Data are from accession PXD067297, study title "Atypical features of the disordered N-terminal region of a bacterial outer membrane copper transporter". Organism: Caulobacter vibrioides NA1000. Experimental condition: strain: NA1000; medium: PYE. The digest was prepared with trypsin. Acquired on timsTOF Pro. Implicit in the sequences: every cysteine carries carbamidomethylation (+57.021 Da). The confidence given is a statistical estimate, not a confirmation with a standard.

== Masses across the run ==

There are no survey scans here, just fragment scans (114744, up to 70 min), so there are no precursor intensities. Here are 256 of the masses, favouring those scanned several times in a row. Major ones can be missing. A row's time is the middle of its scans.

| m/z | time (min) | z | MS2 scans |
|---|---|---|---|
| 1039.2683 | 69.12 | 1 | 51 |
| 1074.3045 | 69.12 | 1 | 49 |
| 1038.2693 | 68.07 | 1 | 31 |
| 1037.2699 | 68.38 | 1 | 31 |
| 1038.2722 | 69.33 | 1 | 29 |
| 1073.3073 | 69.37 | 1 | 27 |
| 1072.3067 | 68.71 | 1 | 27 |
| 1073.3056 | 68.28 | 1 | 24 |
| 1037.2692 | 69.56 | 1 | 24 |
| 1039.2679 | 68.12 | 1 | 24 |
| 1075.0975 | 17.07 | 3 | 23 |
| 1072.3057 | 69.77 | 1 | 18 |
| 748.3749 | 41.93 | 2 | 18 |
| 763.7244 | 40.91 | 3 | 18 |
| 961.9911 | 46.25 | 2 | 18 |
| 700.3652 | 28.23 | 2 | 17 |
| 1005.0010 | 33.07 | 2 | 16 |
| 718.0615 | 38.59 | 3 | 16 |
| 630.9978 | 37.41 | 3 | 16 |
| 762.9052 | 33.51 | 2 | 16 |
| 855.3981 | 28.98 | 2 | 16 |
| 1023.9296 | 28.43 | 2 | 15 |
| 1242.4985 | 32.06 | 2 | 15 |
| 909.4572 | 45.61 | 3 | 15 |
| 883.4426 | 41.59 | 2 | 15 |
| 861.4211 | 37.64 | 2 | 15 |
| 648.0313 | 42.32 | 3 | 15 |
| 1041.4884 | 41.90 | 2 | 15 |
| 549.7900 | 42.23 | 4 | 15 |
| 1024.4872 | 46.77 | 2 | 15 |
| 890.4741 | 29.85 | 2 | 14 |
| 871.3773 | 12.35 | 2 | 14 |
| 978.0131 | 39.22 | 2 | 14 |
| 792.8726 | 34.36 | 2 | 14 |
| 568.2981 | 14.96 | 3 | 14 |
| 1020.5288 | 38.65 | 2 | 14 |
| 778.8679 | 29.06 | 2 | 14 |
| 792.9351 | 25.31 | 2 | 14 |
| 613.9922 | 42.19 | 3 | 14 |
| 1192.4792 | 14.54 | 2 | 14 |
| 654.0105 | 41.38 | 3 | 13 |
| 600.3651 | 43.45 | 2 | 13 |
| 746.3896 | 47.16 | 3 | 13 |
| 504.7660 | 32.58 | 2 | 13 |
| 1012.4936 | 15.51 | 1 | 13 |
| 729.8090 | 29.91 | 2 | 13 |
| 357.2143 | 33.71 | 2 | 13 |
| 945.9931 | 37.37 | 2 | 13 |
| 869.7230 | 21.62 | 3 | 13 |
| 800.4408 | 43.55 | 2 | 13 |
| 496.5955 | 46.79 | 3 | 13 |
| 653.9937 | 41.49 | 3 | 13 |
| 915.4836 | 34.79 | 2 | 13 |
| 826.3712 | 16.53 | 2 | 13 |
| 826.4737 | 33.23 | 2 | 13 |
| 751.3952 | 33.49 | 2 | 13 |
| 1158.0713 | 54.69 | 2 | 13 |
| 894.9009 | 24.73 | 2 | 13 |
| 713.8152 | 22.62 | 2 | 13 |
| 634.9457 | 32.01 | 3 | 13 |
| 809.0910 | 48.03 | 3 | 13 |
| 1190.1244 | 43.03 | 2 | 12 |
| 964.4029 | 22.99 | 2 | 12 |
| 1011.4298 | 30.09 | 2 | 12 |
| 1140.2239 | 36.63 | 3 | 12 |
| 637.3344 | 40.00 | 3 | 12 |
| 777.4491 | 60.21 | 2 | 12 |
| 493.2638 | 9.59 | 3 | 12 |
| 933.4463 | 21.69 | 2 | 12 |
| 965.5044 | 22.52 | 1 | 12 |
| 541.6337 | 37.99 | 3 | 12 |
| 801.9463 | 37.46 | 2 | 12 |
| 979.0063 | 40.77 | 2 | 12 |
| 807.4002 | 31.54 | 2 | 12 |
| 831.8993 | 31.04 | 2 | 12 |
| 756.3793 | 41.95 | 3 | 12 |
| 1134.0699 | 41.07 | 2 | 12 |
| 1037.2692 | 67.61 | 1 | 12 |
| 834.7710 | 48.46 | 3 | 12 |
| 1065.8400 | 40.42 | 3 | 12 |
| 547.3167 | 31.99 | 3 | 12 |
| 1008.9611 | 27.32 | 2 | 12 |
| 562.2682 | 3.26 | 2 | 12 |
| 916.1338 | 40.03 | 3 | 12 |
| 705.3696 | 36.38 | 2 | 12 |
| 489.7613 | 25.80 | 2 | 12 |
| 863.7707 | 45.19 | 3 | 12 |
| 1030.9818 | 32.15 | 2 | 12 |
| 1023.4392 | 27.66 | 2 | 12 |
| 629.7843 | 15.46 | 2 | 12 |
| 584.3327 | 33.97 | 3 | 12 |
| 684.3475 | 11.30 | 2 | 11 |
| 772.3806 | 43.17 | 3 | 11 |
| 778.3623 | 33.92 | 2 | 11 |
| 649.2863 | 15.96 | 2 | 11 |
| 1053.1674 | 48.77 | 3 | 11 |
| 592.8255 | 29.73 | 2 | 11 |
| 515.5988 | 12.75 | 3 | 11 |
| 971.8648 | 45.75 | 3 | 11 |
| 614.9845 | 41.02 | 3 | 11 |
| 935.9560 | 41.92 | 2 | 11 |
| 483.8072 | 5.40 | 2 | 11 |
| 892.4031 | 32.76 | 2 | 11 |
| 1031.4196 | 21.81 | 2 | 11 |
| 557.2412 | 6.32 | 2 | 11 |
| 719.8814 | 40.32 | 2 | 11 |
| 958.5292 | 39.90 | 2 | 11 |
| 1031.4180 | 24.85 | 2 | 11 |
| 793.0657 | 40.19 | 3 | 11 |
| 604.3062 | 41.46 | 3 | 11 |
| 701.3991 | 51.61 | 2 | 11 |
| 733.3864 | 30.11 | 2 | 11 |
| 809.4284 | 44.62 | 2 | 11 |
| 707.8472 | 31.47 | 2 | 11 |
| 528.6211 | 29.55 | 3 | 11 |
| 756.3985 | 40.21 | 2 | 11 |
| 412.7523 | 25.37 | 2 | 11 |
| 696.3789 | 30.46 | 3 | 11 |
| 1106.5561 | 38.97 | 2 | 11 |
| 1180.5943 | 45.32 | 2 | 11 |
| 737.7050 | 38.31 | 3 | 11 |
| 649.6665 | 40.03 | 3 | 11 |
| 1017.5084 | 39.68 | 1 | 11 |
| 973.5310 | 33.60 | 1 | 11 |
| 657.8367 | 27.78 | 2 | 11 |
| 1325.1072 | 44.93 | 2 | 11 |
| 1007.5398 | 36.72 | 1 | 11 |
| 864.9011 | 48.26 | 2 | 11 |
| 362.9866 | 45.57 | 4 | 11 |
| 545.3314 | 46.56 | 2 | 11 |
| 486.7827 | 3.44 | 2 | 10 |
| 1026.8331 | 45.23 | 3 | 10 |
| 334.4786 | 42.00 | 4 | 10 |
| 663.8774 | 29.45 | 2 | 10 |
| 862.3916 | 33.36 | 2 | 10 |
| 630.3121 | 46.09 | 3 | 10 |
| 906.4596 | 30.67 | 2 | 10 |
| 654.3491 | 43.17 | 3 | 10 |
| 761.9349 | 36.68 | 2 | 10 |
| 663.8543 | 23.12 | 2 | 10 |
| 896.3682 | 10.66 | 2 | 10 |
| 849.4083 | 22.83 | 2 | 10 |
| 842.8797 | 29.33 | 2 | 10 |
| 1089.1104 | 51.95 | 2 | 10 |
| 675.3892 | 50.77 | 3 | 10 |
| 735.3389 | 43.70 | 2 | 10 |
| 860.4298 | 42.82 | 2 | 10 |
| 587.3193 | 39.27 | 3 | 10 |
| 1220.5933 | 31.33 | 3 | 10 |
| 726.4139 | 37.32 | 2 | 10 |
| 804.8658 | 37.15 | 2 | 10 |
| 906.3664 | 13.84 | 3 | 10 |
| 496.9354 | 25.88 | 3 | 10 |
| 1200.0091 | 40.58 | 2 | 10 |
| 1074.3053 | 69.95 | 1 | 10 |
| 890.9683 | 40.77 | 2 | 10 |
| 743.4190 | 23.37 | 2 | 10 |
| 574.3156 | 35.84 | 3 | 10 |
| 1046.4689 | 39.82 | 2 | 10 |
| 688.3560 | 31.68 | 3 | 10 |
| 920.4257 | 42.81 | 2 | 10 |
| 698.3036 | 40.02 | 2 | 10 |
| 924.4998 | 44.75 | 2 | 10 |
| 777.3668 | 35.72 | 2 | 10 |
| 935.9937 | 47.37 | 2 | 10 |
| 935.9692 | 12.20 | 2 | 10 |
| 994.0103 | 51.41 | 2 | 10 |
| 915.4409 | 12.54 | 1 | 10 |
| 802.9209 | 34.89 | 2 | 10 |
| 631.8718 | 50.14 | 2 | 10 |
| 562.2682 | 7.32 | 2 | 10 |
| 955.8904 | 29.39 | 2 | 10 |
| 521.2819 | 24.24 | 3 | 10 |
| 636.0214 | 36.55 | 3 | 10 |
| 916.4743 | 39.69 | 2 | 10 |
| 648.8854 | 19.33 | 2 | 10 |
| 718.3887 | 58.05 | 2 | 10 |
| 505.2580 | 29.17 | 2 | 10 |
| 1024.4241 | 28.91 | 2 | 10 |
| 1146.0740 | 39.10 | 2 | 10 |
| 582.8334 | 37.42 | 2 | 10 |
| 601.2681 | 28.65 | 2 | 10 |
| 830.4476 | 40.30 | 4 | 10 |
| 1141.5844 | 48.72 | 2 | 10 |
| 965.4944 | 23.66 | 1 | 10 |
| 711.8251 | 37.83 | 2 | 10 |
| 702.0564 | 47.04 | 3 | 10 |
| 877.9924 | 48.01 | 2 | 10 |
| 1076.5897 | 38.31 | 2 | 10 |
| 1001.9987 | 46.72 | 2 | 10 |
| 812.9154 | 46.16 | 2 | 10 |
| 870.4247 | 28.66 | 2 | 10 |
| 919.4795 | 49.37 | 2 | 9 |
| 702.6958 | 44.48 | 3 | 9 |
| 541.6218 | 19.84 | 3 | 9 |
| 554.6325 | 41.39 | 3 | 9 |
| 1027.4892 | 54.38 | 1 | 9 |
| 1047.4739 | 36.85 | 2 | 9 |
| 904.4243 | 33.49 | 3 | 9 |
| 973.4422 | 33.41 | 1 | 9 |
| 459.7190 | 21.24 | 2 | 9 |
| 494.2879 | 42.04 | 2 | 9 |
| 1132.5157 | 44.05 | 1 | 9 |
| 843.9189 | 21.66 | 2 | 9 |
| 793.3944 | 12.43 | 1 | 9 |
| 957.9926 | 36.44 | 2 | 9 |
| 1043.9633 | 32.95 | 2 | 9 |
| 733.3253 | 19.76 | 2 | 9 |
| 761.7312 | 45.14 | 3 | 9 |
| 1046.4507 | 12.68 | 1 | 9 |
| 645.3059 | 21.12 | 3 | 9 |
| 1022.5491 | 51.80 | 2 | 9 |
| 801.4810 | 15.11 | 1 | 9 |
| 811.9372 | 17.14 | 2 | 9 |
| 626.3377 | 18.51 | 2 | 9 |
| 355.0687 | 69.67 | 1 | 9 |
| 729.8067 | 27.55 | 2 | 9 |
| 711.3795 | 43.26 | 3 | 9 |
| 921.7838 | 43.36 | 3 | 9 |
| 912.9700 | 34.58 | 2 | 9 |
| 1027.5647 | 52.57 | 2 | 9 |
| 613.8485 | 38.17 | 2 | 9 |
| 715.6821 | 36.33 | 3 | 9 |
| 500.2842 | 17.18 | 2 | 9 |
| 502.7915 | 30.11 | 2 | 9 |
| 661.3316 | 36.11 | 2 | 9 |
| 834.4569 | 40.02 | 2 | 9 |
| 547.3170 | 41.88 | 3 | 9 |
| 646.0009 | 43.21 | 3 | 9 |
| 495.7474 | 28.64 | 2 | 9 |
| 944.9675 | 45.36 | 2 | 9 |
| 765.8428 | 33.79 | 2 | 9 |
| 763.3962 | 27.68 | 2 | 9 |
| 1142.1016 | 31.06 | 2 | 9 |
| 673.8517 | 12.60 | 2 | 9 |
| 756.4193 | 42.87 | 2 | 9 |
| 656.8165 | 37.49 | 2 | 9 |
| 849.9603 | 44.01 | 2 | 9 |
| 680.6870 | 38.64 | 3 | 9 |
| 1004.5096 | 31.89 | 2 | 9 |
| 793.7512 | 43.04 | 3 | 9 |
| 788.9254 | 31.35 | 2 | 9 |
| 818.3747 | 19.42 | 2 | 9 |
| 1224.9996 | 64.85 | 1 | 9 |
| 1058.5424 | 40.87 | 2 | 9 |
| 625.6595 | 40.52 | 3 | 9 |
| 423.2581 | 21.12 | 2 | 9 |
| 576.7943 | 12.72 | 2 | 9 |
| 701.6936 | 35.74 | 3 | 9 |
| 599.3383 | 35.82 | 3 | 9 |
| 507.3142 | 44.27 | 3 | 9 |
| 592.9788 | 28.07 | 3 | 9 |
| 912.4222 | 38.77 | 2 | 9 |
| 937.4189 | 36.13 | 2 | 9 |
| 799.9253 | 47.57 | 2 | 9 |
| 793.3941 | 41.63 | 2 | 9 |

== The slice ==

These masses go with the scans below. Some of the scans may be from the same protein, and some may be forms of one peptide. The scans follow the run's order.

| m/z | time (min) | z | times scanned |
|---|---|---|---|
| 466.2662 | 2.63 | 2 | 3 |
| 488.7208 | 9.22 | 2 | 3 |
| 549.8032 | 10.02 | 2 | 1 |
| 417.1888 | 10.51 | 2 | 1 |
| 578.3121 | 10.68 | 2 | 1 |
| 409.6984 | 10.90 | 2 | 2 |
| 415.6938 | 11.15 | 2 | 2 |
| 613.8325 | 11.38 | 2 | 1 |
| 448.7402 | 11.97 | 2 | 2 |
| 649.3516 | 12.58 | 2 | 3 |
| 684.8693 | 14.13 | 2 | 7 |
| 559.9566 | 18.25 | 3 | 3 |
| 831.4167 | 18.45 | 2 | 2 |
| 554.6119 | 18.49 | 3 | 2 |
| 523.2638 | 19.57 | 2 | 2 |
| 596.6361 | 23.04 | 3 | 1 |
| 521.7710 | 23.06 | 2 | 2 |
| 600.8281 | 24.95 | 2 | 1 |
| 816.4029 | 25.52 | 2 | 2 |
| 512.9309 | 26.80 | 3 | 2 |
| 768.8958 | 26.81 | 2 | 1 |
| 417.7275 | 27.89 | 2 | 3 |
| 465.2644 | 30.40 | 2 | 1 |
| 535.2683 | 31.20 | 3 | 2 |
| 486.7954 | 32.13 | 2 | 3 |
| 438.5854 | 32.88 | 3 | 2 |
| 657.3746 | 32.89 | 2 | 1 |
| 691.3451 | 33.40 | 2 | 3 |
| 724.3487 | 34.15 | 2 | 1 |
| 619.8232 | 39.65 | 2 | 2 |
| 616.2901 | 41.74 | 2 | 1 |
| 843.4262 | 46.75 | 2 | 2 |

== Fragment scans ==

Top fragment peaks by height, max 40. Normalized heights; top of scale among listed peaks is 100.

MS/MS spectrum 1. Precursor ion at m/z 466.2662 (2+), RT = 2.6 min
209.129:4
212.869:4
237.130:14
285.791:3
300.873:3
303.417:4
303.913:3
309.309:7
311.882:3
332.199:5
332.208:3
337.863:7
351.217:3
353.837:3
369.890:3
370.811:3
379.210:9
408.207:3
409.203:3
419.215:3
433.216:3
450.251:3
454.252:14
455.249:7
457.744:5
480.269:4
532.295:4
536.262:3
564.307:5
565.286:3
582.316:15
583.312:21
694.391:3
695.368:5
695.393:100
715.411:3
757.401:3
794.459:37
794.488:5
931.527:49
Call: HVLQHAAR
Confidence: 0.99
From: Holliday junction branch migration complex subunit RuvB (ruvB, B8H454)
Peaks accounted for:
b2: 237.130
b3-H2O: 332.208
b7 2+: 379.210
y4: 454.252
precursor-NH3 2+: 457.744
y5-NH3: 565.286
y5: 582.316
y6: 695.393
b7: 757.401
y7: 794.459
precursor: 931.527

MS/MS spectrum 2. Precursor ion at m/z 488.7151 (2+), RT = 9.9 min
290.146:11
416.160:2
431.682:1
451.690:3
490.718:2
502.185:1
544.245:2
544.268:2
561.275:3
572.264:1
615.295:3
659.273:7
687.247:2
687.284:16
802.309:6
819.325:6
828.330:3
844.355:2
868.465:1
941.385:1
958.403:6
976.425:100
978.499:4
Call: GGWDRDDR
Confidence: 0.99
From: Nickel/cobalt transporter regulator (CCNA_02205, A0A0H3C9T6)
Peaks accounted for:
y2: 290.146
b4: 416.160
y7-NH3 2+: 451.690
y4-NH3: 544.245
a5: 544.268
y4: 561.275
b5: 572.264
y5-NH3: 659.273
b6: 687.284
b7: 802.309
y6-H2O: 844.355
precursor: 976.425

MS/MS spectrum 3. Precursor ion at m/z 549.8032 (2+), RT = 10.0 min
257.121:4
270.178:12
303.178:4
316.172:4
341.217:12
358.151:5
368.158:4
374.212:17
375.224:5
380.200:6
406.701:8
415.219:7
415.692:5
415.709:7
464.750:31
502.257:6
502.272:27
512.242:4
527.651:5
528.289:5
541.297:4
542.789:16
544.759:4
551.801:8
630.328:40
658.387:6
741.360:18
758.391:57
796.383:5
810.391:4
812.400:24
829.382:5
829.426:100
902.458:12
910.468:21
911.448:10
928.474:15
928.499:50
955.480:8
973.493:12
Call: AVVAQQQAQR
Confidence: 0.99
From: Nickel/cobalt transporter regulator (CCNA_02205, A0A0H3C9T6)
Peaks accounted for:
b3: 270.178
y2: 303.178
b4: 341.217
y3: 374.212
y7-NH3 2+: 406.701
y7 2+: 415.219
y8 2+: 464.750
y4: 502.272
precursor-NH3 2+: 541.297
y5: 630.328
y6-NH3: 741.360
y6: 758.391
y7-NH3: 812.400
y7: 829.426
y8: 928.499

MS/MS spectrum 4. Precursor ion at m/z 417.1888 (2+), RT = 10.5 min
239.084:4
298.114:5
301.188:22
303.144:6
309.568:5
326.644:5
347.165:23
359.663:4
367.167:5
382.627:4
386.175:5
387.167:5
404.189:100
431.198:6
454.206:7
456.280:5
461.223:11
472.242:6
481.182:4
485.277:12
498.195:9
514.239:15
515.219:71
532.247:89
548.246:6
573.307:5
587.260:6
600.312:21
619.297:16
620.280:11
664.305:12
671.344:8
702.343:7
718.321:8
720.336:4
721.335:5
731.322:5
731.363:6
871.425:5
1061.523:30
Call: GGWQGGDR at M+1
Confidence: 0.99
From: Nickel/cobalt transporter regulator (CCNA_02205, A0A0H3C9T6)
Peaks accounted for:
y3: 347.165
y6 2+: 359.663
y4-H2O: 386.175
y4-NH3: 387.167
y4: 404.189
y5-H2O: 514.239
y5-NH3: 515.219
y5: 532.247
y6: 718.321

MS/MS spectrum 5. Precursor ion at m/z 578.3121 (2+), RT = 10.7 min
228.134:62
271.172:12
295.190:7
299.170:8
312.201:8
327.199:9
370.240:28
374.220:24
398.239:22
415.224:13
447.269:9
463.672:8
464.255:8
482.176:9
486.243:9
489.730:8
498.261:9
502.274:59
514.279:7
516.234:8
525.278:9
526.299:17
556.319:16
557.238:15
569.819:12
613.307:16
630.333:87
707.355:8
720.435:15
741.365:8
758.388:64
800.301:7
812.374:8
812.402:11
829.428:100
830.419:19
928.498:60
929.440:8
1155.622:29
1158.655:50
Compared with scan 3, the neutral mass is about 57.02 Da heavier. The peaks in common include that scan's y3, y4, y5, y6, y7, y7 2+ and y8. Shifted by that mass: scan 3's b3 to 327.199 (b4 here), b4 to 398.239 (b5 here).
Call: GAVVAQQQAQR
Confidence: 0.99
From: Nickel/cobalt transporter regulator (CCNA_02205, A0A0H3C9T6)
Peaks accounted for:
b3: 228.134
internal-VAQ: 299.170
b4: 327.199
y3: 374.220
b5: 398.239
y7 2+: 415.224
y4: 502.274
y9 2+: 514.279
b6: 526.299
y5-NH3: 613.307
y5: 630.333
y6-NH3: 741.365
y6: 758.388
y7-NH3: 812.402
y7: 829.428
y8: 928.498
precursor: 1155.622

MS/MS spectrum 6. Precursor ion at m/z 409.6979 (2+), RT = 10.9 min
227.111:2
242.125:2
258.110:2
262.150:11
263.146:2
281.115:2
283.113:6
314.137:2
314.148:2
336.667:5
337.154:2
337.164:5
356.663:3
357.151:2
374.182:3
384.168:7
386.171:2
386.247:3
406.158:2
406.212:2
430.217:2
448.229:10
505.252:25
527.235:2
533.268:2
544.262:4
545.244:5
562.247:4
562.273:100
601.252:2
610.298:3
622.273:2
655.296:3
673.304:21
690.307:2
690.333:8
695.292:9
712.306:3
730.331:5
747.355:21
Call: AGQGGWSR
Confidence: 0.99
From: Nickel/cobalt transporter regulator (CCNA_02205, A0A0H3C9T6)
Peaks accounted for:
y2: 262.150
b4: 314.148
y6-H2O 2+: 336.667
y6-NH3 2+: 337.154
y7 2+: 374.182
y3-H2O: 430.217
y3: 448.229
y4: 505.252
y5-H2O: 544.262
y5-NH3: 545.244
y5: 562.273
y6-NH3: 673.304
y6: 690.333
y7-NH3: 730.331
y7: 747.355

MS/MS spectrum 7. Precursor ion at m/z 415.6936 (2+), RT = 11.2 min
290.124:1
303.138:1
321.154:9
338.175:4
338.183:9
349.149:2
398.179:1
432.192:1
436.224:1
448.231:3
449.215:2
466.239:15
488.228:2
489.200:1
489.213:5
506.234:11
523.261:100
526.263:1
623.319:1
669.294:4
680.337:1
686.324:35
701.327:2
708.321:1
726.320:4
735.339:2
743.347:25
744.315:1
Call: SGYGQYR
Confidence: 0.99
From: Nickel/cobalt transporter regulator (CCNA_02205, A0A0H3C9T6)
Peaks accounted for:
y2-NH3: 321.154
y2: 338.183
internal-YGQ: 349.149
y3-H2O: 448.231
y3-NH3: 449.215
y3: 466.239
y4-NH3: 506.234
y4: 523.261
y5-NH3: 669.294
y5: 686.324
y6-NH3: 726.320
y6: 743.347

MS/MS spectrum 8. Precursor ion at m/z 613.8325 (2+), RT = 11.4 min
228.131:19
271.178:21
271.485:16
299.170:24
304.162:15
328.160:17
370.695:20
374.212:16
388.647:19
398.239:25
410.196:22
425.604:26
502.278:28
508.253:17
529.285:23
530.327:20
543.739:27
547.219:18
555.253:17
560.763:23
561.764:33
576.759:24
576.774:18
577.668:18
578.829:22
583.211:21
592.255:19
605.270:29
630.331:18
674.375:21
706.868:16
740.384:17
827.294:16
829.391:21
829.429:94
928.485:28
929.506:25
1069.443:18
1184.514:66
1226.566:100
Compared with scan 5, this peptide measures about 71.04 Da heavier. Recurring here: that scan's y3, y4, y5, y7 and y8. Shifted by that mass: that scan's b3 to 299.170 (b4 here), b4 to 398.239 (b5 here).
Call: AGAVVAQQQAQR
Confidence: 0.85
Lower-ranked matches: anything else (prob. 0.15)
From: Nickel/cobalt transporter regulator (CCNA_02205, A0A0H3C9T6)
Peaks accounted for:
internal-GAV: 228.131
a4: 271.178
b4: 299.170
internal-AQQ: 328.160
y3: 374.212
b5: 398.239
y4: 502.278
y5: 630.331
y7: 829.429
y8: 928.485

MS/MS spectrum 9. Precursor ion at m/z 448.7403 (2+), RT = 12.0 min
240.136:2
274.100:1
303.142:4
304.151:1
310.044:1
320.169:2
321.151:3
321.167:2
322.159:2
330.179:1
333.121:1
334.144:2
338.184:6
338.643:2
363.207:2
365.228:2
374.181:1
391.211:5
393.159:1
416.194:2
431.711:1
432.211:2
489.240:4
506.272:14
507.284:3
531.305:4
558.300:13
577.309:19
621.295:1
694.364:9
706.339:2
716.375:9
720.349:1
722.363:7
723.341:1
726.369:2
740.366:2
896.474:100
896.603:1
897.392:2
Call: YRAPAYR
Confidence: 0.98
From: Nickel/cobalt transporter regulator (CCNA_02205, A0A0H3C9T6)
Peaks accounted for:
internal-APA: 240.136
b2-NH3: 303.142
b2: 320.169
y2-NH3: 321.151
y2: 338.184
b3-NH3: 374.181
b3: 391.211
y4-NH3: 489.240
y4: 506.272
y5: 577.309
a6: 694.364
y6-NH3: 716.375
b6: 722.363
precursor: 896.474

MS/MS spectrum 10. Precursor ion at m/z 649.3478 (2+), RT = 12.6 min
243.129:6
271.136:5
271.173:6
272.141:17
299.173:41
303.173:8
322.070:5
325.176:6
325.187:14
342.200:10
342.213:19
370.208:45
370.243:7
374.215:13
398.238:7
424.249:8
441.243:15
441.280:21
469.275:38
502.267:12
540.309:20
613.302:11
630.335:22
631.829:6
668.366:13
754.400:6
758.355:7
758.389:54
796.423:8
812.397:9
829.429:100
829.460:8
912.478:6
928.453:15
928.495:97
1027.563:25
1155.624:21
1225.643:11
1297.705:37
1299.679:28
Relative to scan 8, the neutral mass is about 71.03 Da heavier. Recurring here: that scan's y3, y4, y5, y7 and y8. Shifted by that mass: scan 8's b4 to 370.208 (b5 here), b5 to 469.275 (b6 here).
Call: AAGAVVAQQQAQR
Confidence: 0.99
From: Nickel/cobalt transporter regulator (CCNA_02205, A0A0H3C9T6)
Peaks accounted for:
b4: 271.136
internal-VAQ: 299.173
y2: 303.173
a5: 342.213
b5: 370.208
y3: 374.215
internal-VVAQ: 398.238
a6: 441.280
b6: 469.275
y4: 502.267
b7: 540.309
y5-NH3: 613.302
y5: 630.335
b8: 668.366
y6: 758.389
b9: 796.423
y7-NH3: 812.397
y7: 829.429
y8: 928.495
y9: 1027.563
y11: 1155.624

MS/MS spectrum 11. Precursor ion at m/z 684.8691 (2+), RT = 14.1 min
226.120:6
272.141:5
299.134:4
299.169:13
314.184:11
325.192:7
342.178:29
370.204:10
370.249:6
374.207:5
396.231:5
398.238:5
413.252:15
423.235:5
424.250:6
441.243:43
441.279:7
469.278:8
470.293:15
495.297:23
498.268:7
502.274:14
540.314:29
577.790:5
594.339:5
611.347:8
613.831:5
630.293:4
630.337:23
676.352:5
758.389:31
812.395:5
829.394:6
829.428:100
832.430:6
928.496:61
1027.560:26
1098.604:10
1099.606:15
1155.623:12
Relative to scan 10, this peptide measures about 71.04 Da heavier. Shared peaks include scan 10's y4, y5, y6, y7, y8, y9 and y11. Shifted by that mass: scan 10's b4 to 342.178 (b5 here), b5 to 441.243 (b6 here), b6 to 540.314 (b7 here), b7 to 611.347 (b8 here).
Call: AAAGAVVAQQQAQR
Confidence: 0.99
From: Nickel/cobalt transporter regulator (CCNA_02205, A0A0H3C9T6)
Peaks accounted for:
internal-VAQ: 299.169
a5: 314.184
b5: 342.178
internal-VVAQ: 398.238
a6: 413.252
b6-H2O: 423.235
b6: 441.243
y4: 502.274
b7: 540.314
b8: 611.347
y12 2+: 613.831
y5: 630.337
precursor-NH3 2+: 676.352
y6: 758.389
y7-NH3: 812.395
y7: 829.428
y8: 928.496
y9: 1027.560
y10: 1098.604
y11: 1155.623

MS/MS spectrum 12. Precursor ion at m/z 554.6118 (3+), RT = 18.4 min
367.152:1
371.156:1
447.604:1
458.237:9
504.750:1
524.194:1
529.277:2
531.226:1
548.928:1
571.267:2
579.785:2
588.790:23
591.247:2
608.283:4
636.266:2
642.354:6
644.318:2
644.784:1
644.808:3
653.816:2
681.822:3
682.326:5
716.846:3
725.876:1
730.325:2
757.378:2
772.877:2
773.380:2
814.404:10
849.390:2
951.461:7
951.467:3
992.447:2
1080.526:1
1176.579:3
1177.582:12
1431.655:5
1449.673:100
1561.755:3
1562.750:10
Call: VISGEPQHGDLAPADR
Confidence: 0.99
From: Holliday junction branch migration complex subunit RuvB (ruvB, B8H454)
Peaks accounted for:
internal-SGEP: 371.156
y4: 458.237
y5: 529.277
precursor-NH3 3+: 548.928
y11-H2O 2+: 579.785
y11 2+: 588.790
y6: 642.354
y12-H2O 2+: 644.318
y12-NH3 2+: 644.808
y13 2+: 681.822
y7: 757.378
y15-H2O 2+: 772.877
y15-NH3 2+: 773.380
y8: 814.404
y9: 951.467
y11: 1176.579
y14-H2O: 1431.655
y14: 1449.673
y15: 1562.750

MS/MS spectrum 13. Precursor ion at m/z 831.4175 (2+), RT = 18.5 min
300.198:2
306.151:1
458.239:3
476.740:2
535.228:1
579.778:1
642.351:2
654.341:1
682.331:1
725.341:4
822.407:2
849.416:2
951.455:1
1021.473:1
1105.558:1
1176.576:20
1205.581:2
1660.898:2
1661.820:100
Same neutral mass as scan 12, in a different charge state and at about the same time. Recurring here: that scan's y4, y6, y9 and y11.
Call: VISGEPQHGDLAPADR
Confidence: 0.90
From: Holliday junction branch migration complex subunit RuvB (ruvB, B8H454)
Peaks accounted for:
y4: 458.239
internal-PQHGD: 535.228
y11-H2O 2+: 579.778
y6: 642.351
y14 2+: 725.341
precursor-H2O 2+: 822.407
y9: 951.455
y11: 1176.576
precursor: 1661.820

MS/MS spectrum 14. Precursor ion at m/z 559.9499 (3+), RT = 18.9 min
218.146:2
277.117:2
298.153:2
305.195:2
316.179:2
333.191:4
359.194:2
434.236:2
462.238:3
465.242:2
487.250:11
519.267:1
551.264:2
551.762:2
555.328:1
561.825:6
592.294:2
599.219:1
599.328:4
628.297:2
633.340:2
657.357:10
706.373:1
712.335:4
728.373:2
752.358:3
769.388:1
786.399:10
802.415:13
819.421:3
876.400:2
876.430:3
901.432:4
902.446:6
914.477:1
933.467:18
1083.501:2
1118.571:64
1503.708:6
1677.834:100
Call: VRDFATADGADRIDR
Confidence: 0.60
Lower-ranked matches: anything else (prob. 0.40)
From: Holliday junction branch migration complex subunit RuvB (ruvB, B8H454), if the peptide is right
Peaks accounted for:
y6-NH3: 728.373
b14 2+: 752.358
y7: 802.415
b8: 876.430
b14: 1503.708
precursor: 1677.834
Likely interfering peptide: GKFEGLGPDAK [z=2] - b3 333.191, b4 462.238, y5 487.250, y7 657.357, y8 786.399, y9 933.467

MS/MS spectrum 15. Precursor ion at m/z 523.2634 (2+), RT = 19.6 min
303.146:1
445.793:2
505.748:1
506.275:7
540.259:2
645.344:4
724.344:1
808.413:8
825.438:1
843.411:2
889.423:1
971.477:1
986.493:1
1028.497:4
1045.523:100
Call: GYYRPSFR
Confidence: 0.90
From: Nickel/cobalt transporter regulator (CCNA_02205, A0A0H3C9T6)
Peaks accounted for:
y4: 506.275
b4: 540.259
y5-NH3: 645.344
b6: 724.344
y6-NH3: 808.413
y6: 825.438
y7-NH3: 971.477
precursor: 1045.523

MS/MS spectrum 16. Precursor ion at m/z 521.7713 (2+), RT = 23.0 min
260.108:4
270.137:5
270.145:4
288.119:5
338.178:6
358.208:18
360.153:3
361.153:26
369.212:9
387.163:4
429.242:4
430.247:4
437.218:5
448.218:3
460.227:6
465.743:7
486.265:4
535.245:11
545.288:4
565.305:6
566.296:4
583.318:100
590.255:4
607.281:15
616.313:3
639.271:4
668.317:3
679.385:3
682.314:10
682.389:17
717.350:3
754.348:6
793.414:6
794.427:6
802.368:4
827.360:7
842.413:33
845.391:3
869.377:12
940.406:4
Call: SICVPGAPNK
Confidence: 0.99
From: Ketoacyl reductase hetN (hetN, A0A0H3C620)
Peaks accounted for:
internal-CV: 260.108
y3: 358.208
b3: 361.153
y4: 429.242
b4: 460.227
y5: 486.265
y6-NH3: 566.296
y6: 583.318
y7: 682.389
y8: 842.413

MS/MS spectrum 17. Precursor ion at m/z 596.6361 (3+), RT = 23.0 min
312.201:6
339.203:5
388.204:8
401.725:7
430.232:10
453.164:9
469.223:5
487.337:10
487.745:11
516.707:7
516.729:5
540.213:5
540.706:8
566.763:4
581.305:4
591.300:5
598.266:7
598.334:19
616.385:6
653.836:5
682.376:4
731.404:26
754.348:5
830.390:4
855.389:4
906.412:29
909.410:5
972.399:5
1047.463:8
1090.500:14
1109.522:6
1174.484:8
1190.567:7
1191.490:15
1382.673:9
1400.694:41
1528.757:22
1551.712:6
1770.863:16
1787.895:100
Call: KMGAPLTDDGADEIAKR
Confidence: 0.99
From: Holliday junction branch migration complex subunit RuvB (ruvB, B8H454)
Peaks accounted for:
internal-GAPL: 339.203
b4: 388.204
y7 2+: 401.725
y8 2+: 430.232
y4: 487.337
y9 2+: 487.745
b6-NH3: 581.305
b6: 598.334
y5: 616.385
y6: 731.404
y16 2+: 830.390
y11: 1190.567
y13-H2O: 1382.673
y13: 1400.694
y15: 1528.757
precursor: 1787.895

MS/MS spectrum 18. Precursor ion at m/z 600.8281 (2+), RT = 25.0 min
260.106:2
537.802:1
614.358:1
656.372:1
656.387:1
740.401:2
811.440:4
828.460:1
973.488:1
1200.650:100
Call: AGMLATPLRDR
Confidence: 0.90
From: Holliday junction branch migration complex subunit RuvB (ruvB, B8H454)
Peaks accounted for:
b3: 260.106
y5: 656.387
y6-NH3: 740.401
y7-NH3: 811.440
y7: 828.460
precursor: 1200.650

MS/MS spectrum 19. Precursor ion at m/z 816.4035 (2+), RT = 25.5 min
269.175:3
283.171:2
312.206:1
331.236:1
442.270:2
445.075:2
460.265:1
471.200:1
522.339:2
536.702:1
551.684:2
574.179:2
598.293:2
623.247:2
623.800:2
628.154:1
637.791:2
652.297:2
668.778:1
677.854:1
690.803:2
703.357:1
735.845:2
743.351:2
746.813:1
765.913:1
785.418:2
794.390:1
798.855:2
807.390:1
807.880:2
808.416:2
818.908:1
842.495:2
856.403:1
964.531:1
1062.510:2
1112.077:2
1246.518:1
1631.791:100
Call: KMGAPLTDDGADEIAK
Confidence: 0.60
Lower-ranked matches: anything else (prob. 0.40)
From: Holliday junction branch migration complex subunit RuvB (ruvB, B8H454), if the peptide is right
Peaks accounted for:
y3: 331.236
y4-H2O: 442.270
y7: 703.357
b15 2+: 743.351
precursor-H2O 2+: 807.390
precursor-NH3 2+: 807.880
precursor: 1631.791

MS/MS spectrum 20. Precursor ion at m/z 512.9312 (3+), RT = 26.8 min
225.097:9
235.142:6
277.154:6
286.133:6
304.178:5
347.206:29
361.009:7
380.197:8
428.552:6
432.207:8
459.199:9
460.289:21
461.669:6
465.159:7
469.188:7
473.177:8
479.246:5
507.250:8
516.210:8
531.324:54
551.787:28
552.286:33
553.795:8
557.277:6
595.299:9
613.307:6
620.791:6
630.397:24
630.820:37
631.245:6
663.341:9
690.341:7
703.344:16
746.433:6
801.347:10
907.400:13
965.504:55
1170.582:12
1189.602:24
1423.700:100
Call: IYASHGYDVALTAR
Confidence: 0.99
From: Ketoacyl reductase hetN (hetN, A0A0H3C620)
Peaks accounted for:
internal-SH: 225.097
b2: 277.154
y3: 347.206
internal-YASH: 459.199
y4: 460.289
internal-HGYD: 473.177
precursor-NH3 3+: 507.250
y5: 531.324
y10 2+: 551.787
y10 2+ M+1: 552.286
y11 2+: 595.299
y6: 630.397
y12 2+: 630.820
y13-H2O 2+: 703.344
b8: 907.400
y9: 965.504
y11: 1189.602
y13: 1423.700

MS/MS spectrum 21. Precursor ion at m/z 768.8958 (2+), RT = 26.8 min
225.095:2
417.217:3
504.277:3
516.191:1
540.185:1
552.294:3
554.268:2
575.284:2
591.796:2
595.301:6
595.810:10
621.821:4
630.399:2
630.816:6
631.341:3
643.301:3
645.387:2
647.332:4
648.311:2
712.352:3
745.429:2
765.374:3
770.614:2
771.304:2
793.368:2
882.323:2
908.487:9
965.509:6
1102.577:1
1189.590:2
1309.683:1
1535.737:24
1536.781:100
Same neutral mass as scan 20, in a different charge state and at about the same time. Recurring here: scan 20's y6, y9, y11, y11 2+ and y12 2+.
Call: IYASHGYDVALTAR
Confidence: 0.99
From: Ketoacyl reductase hetN (hetN, A0A0H3C620)
Peaks accounted for:
b4-H2O: 417.217
b5-H2O: 554.268
y11 2+: 595.301
y12-H2O 2+: 621.821
y6: 630.399
y12 2+: 630.816
y13 2+: 712.352
y7: 745.429
y8: 908.487
y9: 965.509
y10: 1102.577
y11: 1189.590
precursor: 1536.781

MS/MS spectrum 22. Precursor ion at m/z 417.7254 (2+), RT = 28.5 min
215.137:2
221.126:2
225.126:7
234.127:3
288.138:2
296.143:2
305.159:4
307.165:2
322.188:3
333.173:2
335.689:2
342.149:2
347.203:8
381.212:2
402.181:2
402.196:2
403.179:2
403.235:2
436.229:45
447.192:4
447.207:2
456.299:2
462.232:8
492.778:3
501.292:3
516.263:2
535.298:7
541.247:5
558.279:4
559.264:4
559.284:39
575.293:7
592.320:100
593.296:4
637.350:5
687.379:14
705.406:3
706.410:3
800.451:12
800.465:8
Call: ELGVNFR
Confidence: 0.99
From: Holliday junction branch migration complex subunit RuvB (ruvB, B8H454)
Peaks accounted for:
a2: 215.137
b2-H2O: 225.126
y2-NH3: 305.159
y2: 322.188
b4-H2O: 381.212
y3: 436.229
y4: 535.298
y5-NH3: 575.293
y5: 592.320
y6: 705.406
Likely interfering peptide: TFSIIKPDATR [z=3] - y3 347.203, y4 462.232, y5 559.284, y6 687.379, y7 800.465

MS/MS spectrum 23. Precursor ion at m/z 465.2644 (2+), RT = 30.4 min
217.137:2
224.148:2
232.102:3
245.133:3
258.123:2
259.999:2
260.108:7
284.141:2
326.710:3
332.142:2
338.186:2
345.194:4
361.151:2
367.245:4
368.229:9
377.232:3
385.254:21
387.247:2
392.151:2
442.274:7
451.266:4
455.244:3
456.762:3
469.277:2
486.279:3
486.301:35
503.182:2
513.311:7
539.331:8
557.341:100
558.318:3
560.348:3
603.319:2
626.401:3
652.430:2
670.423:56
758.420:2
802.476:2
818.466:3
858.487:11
Compared with scan 18, this peptide measures about 271.13 Da lighter. The peaks in common include that scan's b3. Shifted by that mass: that scan's y5 to 385.254 (y3 here), y7 to 557.341 (y5 here).
Call: AGMLATPLR
Confidence: 0.99
From: Holliday junction branch migration complex subunit RuvB (ruvB, B8H454)
Peaks accounted for:
internal-ML-CO: 217.137
internal-ML: 245.133
b3: 260.108
y6-H2O 2+: 326.710
y3-H2O: 367.245
y3-NH3: 368.229
y3: 385.254
y4-NH3: 469.277
y4: 486.301
y5-H2O: 539.331
y5: 557.341
y6: 670.423
y8: 858.487

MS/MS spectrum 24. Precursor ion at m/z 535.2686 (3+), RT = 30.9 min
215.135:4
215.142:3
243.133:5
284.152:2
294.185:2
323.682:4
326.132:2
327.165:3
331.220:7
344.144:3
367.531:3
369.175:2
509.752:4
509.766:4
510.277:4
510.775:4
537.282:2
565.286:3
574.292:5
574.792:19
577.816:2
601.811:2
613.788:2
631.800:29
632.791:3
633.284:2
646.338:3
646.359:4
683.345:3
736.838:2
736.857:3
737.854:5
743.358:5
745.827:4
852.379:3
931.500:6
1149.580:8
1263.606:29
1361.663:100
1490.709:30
Call: LEVDESGLDSLDRR
Confidence: 0.99
From: Holliday junction branch migration complex subunit RuvB (ruvB, B8H454)
Peaks accounted for:
a2: 215.142
b2: 243.133
y5 2+: 323.682
internal-EVD-H2O: 326.132
y2: 331.220
internal-EVD: 344.144
y9 2+: 509.766
y10-H2O 2+: 565.286
y10 2+: 574.292
y11 2+: 631.800
y5: 646.359
y13-H2O 2+: 736.857
y8: 931.500
y12: 1361.663
y13: 1490.709

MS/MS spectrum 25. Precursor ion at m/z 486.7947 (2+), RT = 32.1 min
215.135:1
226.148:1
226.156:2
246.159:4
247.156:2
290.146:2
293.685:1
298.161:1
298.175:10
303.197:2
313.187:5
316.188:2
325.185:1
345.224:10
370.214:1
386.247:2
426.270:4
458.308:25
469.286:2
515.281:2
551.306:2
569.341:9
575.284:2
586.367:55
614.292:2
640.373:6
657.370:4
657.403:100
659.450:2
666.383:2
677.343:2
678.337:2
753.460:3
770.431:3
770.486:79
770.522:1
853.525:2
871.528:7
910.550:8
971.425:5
Call: TTLAQIVAR
Confidence: 0.99
From: Holliday junction branch migration complex subunit RuvB (ruvB, B8H454)
Peaks accounted for:
y2: 246.159
y5 2+: 293.685
b3-H2O: 298.175
internal-LAQ: 313.187
b3: 316.188
y3: 345.224
internal-LAQI: 426.270
y4: 458.308
b5: 515.281
y5-NH3: 569.341
y5: 586.367
y6-NH3: 640.373
y6: 657.403
y7-NH3: 753.460
y7: 770.486
y8-H2O: 853.525
y8: 871.528

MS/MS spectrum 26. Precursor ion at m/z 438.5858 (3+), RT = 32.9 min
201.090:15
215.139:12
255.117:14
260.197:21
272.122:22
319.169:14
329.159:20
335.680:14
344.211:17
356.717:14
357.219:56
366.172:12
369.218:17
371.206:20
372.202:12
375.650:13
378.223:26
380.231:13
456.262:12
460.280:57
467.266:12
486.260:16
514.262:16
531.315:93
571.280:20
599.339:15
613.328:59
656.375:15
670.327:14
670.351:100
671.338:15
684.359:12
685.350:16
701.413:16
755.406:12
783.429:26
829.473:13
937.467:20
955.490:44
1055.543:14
Call: VDRLEGLAAEIK
Confidence: 0.99
From: Ketoacyl reductase hetN (hetN, A0A0H3C620)
Peaks accounted for:
y2: 260.197
internal-AAE: 272.122
b6 2+: 335.680
b3: 371.206
y4: 460.280
b4-NH3: 467.266
internal-DRLE: 514.262
y5: 531.315
b5: 613.328
b6: 670.351
y7: 701.413
b7: 783.429

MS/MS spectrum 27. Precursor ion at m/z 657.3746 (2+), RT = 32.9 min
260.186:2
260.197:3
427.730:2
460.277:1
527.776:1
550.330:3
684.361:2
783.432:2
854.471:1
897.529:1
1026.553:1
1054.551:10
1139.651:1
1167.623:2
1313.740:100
Same neutral mass as scan 26, in a different charge state and at about the same time. Recurring here: scan 26's b7, y2 and y4.
Call: VDRLEGLAAEIK
Confidence: 0.90
From: Ketoacyl reductase hetN (hetN, A0A0H3C620)
Peaks accounted for:
y2: 260.197
y4: 460.277
b10 2+: 527.776
y10 2+: 550.330
b7: 783.432
b8: 854.471
a10: 1026.553
b10: 1054.551
b11: 1167.623
precursor: 1313.740

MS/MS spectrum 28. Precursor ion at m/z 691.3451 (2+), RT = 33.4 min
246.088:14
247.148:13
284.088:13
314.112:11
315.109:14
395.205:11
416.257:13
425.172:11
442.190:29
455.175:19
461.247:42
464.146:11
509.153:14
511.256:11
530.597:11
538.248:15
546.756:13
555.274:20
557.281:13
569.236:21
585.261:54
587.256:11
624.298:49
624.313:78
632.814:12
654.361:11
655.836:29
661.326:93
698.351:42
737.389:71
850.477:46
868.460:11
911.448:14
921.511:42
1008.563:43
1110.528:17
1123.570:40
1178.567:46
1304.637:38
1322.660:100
Call: unassigned

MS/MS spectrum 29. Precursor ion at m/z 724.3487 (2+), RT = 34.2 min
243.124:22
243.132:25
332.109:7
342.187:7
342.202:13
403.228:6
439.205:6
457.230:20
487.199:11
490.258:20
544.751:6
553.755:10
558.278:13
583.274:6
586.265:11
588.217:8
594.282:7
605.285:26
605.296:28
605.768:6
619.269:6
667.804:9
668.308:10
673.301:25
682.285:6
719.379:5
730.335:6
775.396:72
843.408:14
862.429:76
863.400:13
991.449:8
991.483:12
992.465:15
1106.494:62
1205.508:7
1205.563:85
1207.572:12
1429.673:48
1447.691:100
Compared with scan 24, this peptide measures about 156.10 Da lighter. Shared peaks include that scan's b2. Moved by the same mass, divided by the ion's charge: that scan's y5 to 490.258 (y4 here), y8 to 775.396 (y7 here), y11 2+ to 553.755 (y10 2+ here), y12 to 1205.563 (y11 here).
Call: LEVDESGLDSLDR
Confidence: 0.99
From: Holliday junction branch migration complex subunit RuvB (ruvB, B8H454)
Peaks accounted for:
b2: 243.132
internal-DES: 332.109
b3: 342.202
y3: 403.228
b4: 457.230
y4: 490.258
y10-H2O 2+: 544.751
y10 2+: 553.755
a5: 558.278
b5: 586.265
y11-H2O 2+: 594.282
y5: 605.285
y12 2+: 667.804
y12 2+ M+1: 668.308
b6: 673.301
b7: 730.335
y7: 775.396
b8: 843.408
y8: 862.429
y9: 991.483
y10: 1106.494
y11: 1205.563
precursor: 1447.691

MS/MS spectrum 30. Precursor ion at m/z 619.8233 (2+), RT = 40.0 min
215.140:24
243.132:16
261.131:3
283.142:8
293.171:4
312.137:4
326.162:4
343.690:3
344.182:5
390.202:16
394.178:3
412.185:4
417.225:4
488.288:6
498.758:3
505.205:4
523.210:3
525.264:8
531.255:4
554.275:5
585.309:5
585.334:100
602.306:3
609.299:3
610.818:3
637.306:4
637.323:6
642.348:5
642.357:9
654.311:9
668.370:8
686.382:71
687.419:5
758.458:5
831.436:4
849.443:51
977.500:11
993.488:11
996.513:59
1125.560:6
Call: LEFYTPAELR
Confidence: 0.99
From: Holliday junction branch migration complex subunit RuvB (ruvB, B8H454)
Peaks accounted for:
a2: 215.140
b2: 243.132
y5 2+: 293.171
y6 2+: 343.690
b3: 390.202
internal-FYT-H2O: 394.178
internal-FYT: 412.185
y4: 488.288
y8 2+: 498.758
y9-H2O 2+: 554.275
y5: 585.334
precursor-H2O 2+: 610.818
b5: 654.311
y6-H2O: 668.370
y6: 686.382
y7-H2O: 831.436
y7: 849.443
y8: 996.513
y9: 1125.560

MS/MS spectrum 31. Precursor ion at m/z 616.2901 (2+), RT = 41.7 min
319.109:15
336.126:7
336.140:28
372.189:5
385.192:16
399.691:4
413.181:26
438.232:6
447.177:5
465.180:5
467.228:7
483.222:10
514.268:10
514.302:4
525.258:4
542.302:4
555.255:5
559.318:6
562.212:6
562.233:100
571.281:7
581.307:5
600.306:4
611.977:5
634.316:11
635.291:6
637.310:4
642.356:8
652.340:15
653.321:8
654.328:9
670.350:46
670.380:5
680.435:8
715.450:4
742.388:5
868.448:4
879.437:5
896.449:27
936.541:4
Call: AQVSQGVPEWM
Confidence: 0.99
From: Ketoacyl reductase hetN (hetN, A0A0H3C620)
Peaks accounted for:
y2: 336.140
internal-VSQG: 372.189
internal-PEW: 413.181
y3-H2O: 447.177
y3: 465.180
b5: 514.268
y4: 562.233
b6: 571.281
a7: 642.356
b7-H2O: 652.340
b7-NH3: 653.321
b7: 670.350
a9: 868.448
b9-NH3: 879.437
b9: 896.449

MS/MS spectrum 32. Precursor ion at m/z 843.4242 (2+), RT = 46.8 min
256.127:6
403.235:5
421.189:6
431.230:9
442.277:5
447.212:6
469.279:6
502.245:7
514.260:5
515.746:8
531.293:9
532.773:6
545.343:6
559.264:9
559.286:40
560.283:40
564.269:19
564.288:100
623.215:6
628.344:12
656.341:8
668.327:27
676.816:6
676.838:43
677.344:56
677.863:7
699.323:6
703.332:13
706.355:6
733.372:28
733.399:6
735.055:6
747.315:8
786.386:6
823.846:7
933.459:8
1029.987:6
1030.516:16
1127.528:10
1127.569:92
Call: YGLPQPPIGCEWIR
Confidence: 0.90
From: Nickel/cobalt transporter regulator (CCNA_02205, A0A0H3C9T6)
Peaks accounted for:
a4: 403.235
b4: 431.230
a5: 531.293
b5: 559.286
y9 2+: 564.288
a6: 628.344
b6: 656.341
y11-NH3 2+: 668.327
y11 2+: 676.838
y11 2+ M+1: 677.344
y7: 933.459
y8: 1030.516
y9: 1127.569

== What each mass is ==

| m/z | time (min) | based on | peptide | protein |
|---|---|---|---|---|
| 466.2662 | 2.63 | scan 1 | HVLQHAAR | ruvB |
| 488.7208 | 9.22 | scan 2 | GGWDRDDR | Nickel/cobalt transporter regulator (A0A0H3C9T6) |
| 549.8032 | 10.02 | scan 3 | AVVAQQQAQR | Nickel/cobalt transporter regulator (A0A0H3C9T6) |
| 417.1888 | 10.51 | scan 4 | GGWQGGDR at M+1 | Nickel/cobalt transporter regulator (A0A0H3C9T6) |
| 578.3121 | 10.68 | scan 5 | GAVVAQQQAQR | Nickel/cobalt transporter regulator (A0A0H3C9T6) |
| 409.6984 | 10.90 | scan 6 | AGQGGWSR | Nickel/cobalt transporter regulator (A0A0H3C9T6) |
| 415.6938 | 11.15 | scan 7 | SGYGQYR | Nickel/cobalt transporter regulator (A0A0H3C9T6) |
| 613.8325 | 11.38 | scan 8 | AGAVVAQQQAQR | Nickel/cobalt transporter regulator (A0A0H3C9T6) |
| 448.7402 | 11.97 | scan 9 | YRAPAYR | Nickel/cobalt transporter regulator (A0A0H3C9T6) |
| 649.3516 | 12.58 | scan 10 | AAGAVVAQQQAQR | Nickel/cobalt transporter regulator (A0A0H3C9T6) |
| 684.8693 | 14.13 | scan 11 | AAAGAVVAQQQAQR | Nickel/cobalt transporter regulator (A0A0H3C9T6) |
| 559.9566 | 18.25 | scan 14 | VRDFATADGADRIDR (uncertain) | ruvB, if the peptide is right |
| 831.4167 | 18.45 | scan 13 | VISGEPQHGDLAPADR | ruvB |
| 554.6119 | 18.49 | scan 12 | VISGEPQHGDLAPADR | ruvB |
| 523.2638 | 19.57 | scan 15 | GYYRPSFR | Nickel/cobalt transporter regulator (A0A0H3C9T6) |
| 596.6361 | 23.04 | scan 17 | KMGAPLTDDGADEIAKR | ruvB |
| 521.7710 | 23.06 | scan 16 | SICVPGAPNK | hetN |
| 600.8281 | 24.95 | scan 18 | AGMLATPLRDR | ruvB |
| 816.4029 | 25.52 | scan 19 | KMGAPLTDDGADEIAK (uncertain) | ruvB, if the peptide is right |
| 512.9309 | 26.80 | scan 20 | IYASHGYDVALTAR | hetN |
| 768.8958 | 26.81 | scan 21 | IYASHGYDVALTAR | hetN |
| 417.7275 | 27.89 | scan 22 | ELGVNFR | ruvB |
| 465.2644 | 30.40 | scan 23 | AGMLATPLR | ruvB |
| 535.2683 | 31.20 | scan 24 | LEVDESGLDSLDRR | ruvB |
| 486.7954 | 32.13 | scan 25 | TTLAQIVAR | ruvB |
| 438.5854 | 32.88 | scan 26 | VDRLEGLAAEIK | hetN |
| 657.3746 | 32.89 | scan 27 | VDRLEGLAAEIK | hetN |
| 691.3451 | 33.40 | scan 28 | unassigned | - |
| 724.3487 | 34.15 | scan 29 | LEVDESGLDSLDR | ruvB |
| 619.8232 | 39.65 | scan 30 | LEFYTPAELR | ruvB |
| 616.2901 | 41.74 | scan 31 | AQVSQGVPEWM | hetN |
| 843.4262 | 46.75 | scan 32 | YGLPQPPIGCEWIR | Nickel/cobalt transporter regulator (A0A0H3C9T6) |

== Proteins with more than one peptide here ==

- Scans 1, 12, 13, 17, 18, 22, 23, 24, 25, 29 and 30: 10 peptides of Holliday junction branch migration complex subunit RuvB (ruvB, B8H454). These scans cover residues 4-19, 67-82, 162-172, 179-213 and 252-265 of its 346 residues. Scans 14 and 19 may belong here too.
- Scans 2, 3, 4, 5, 6, 7, 8, 9, 10, 11, 15 and 32: 12 peptides of Nickel/cobalt transporter regulator (CCNA_02205, A0A0H3C9T6). These scans cover residues 22-35, 59-66, 70-77, 204-211, 213-219, 231-238, 243-249 and 281-294 of its 318 residues.
- Scans 16, 20, 21, 26, 27 and 31: 4 peptides of Ketoacyl reductase hetN (hetN, A0A0H3C620). These scans cover residues 22-35, 37-48, 199-209 and 229-238 of its 266 residues.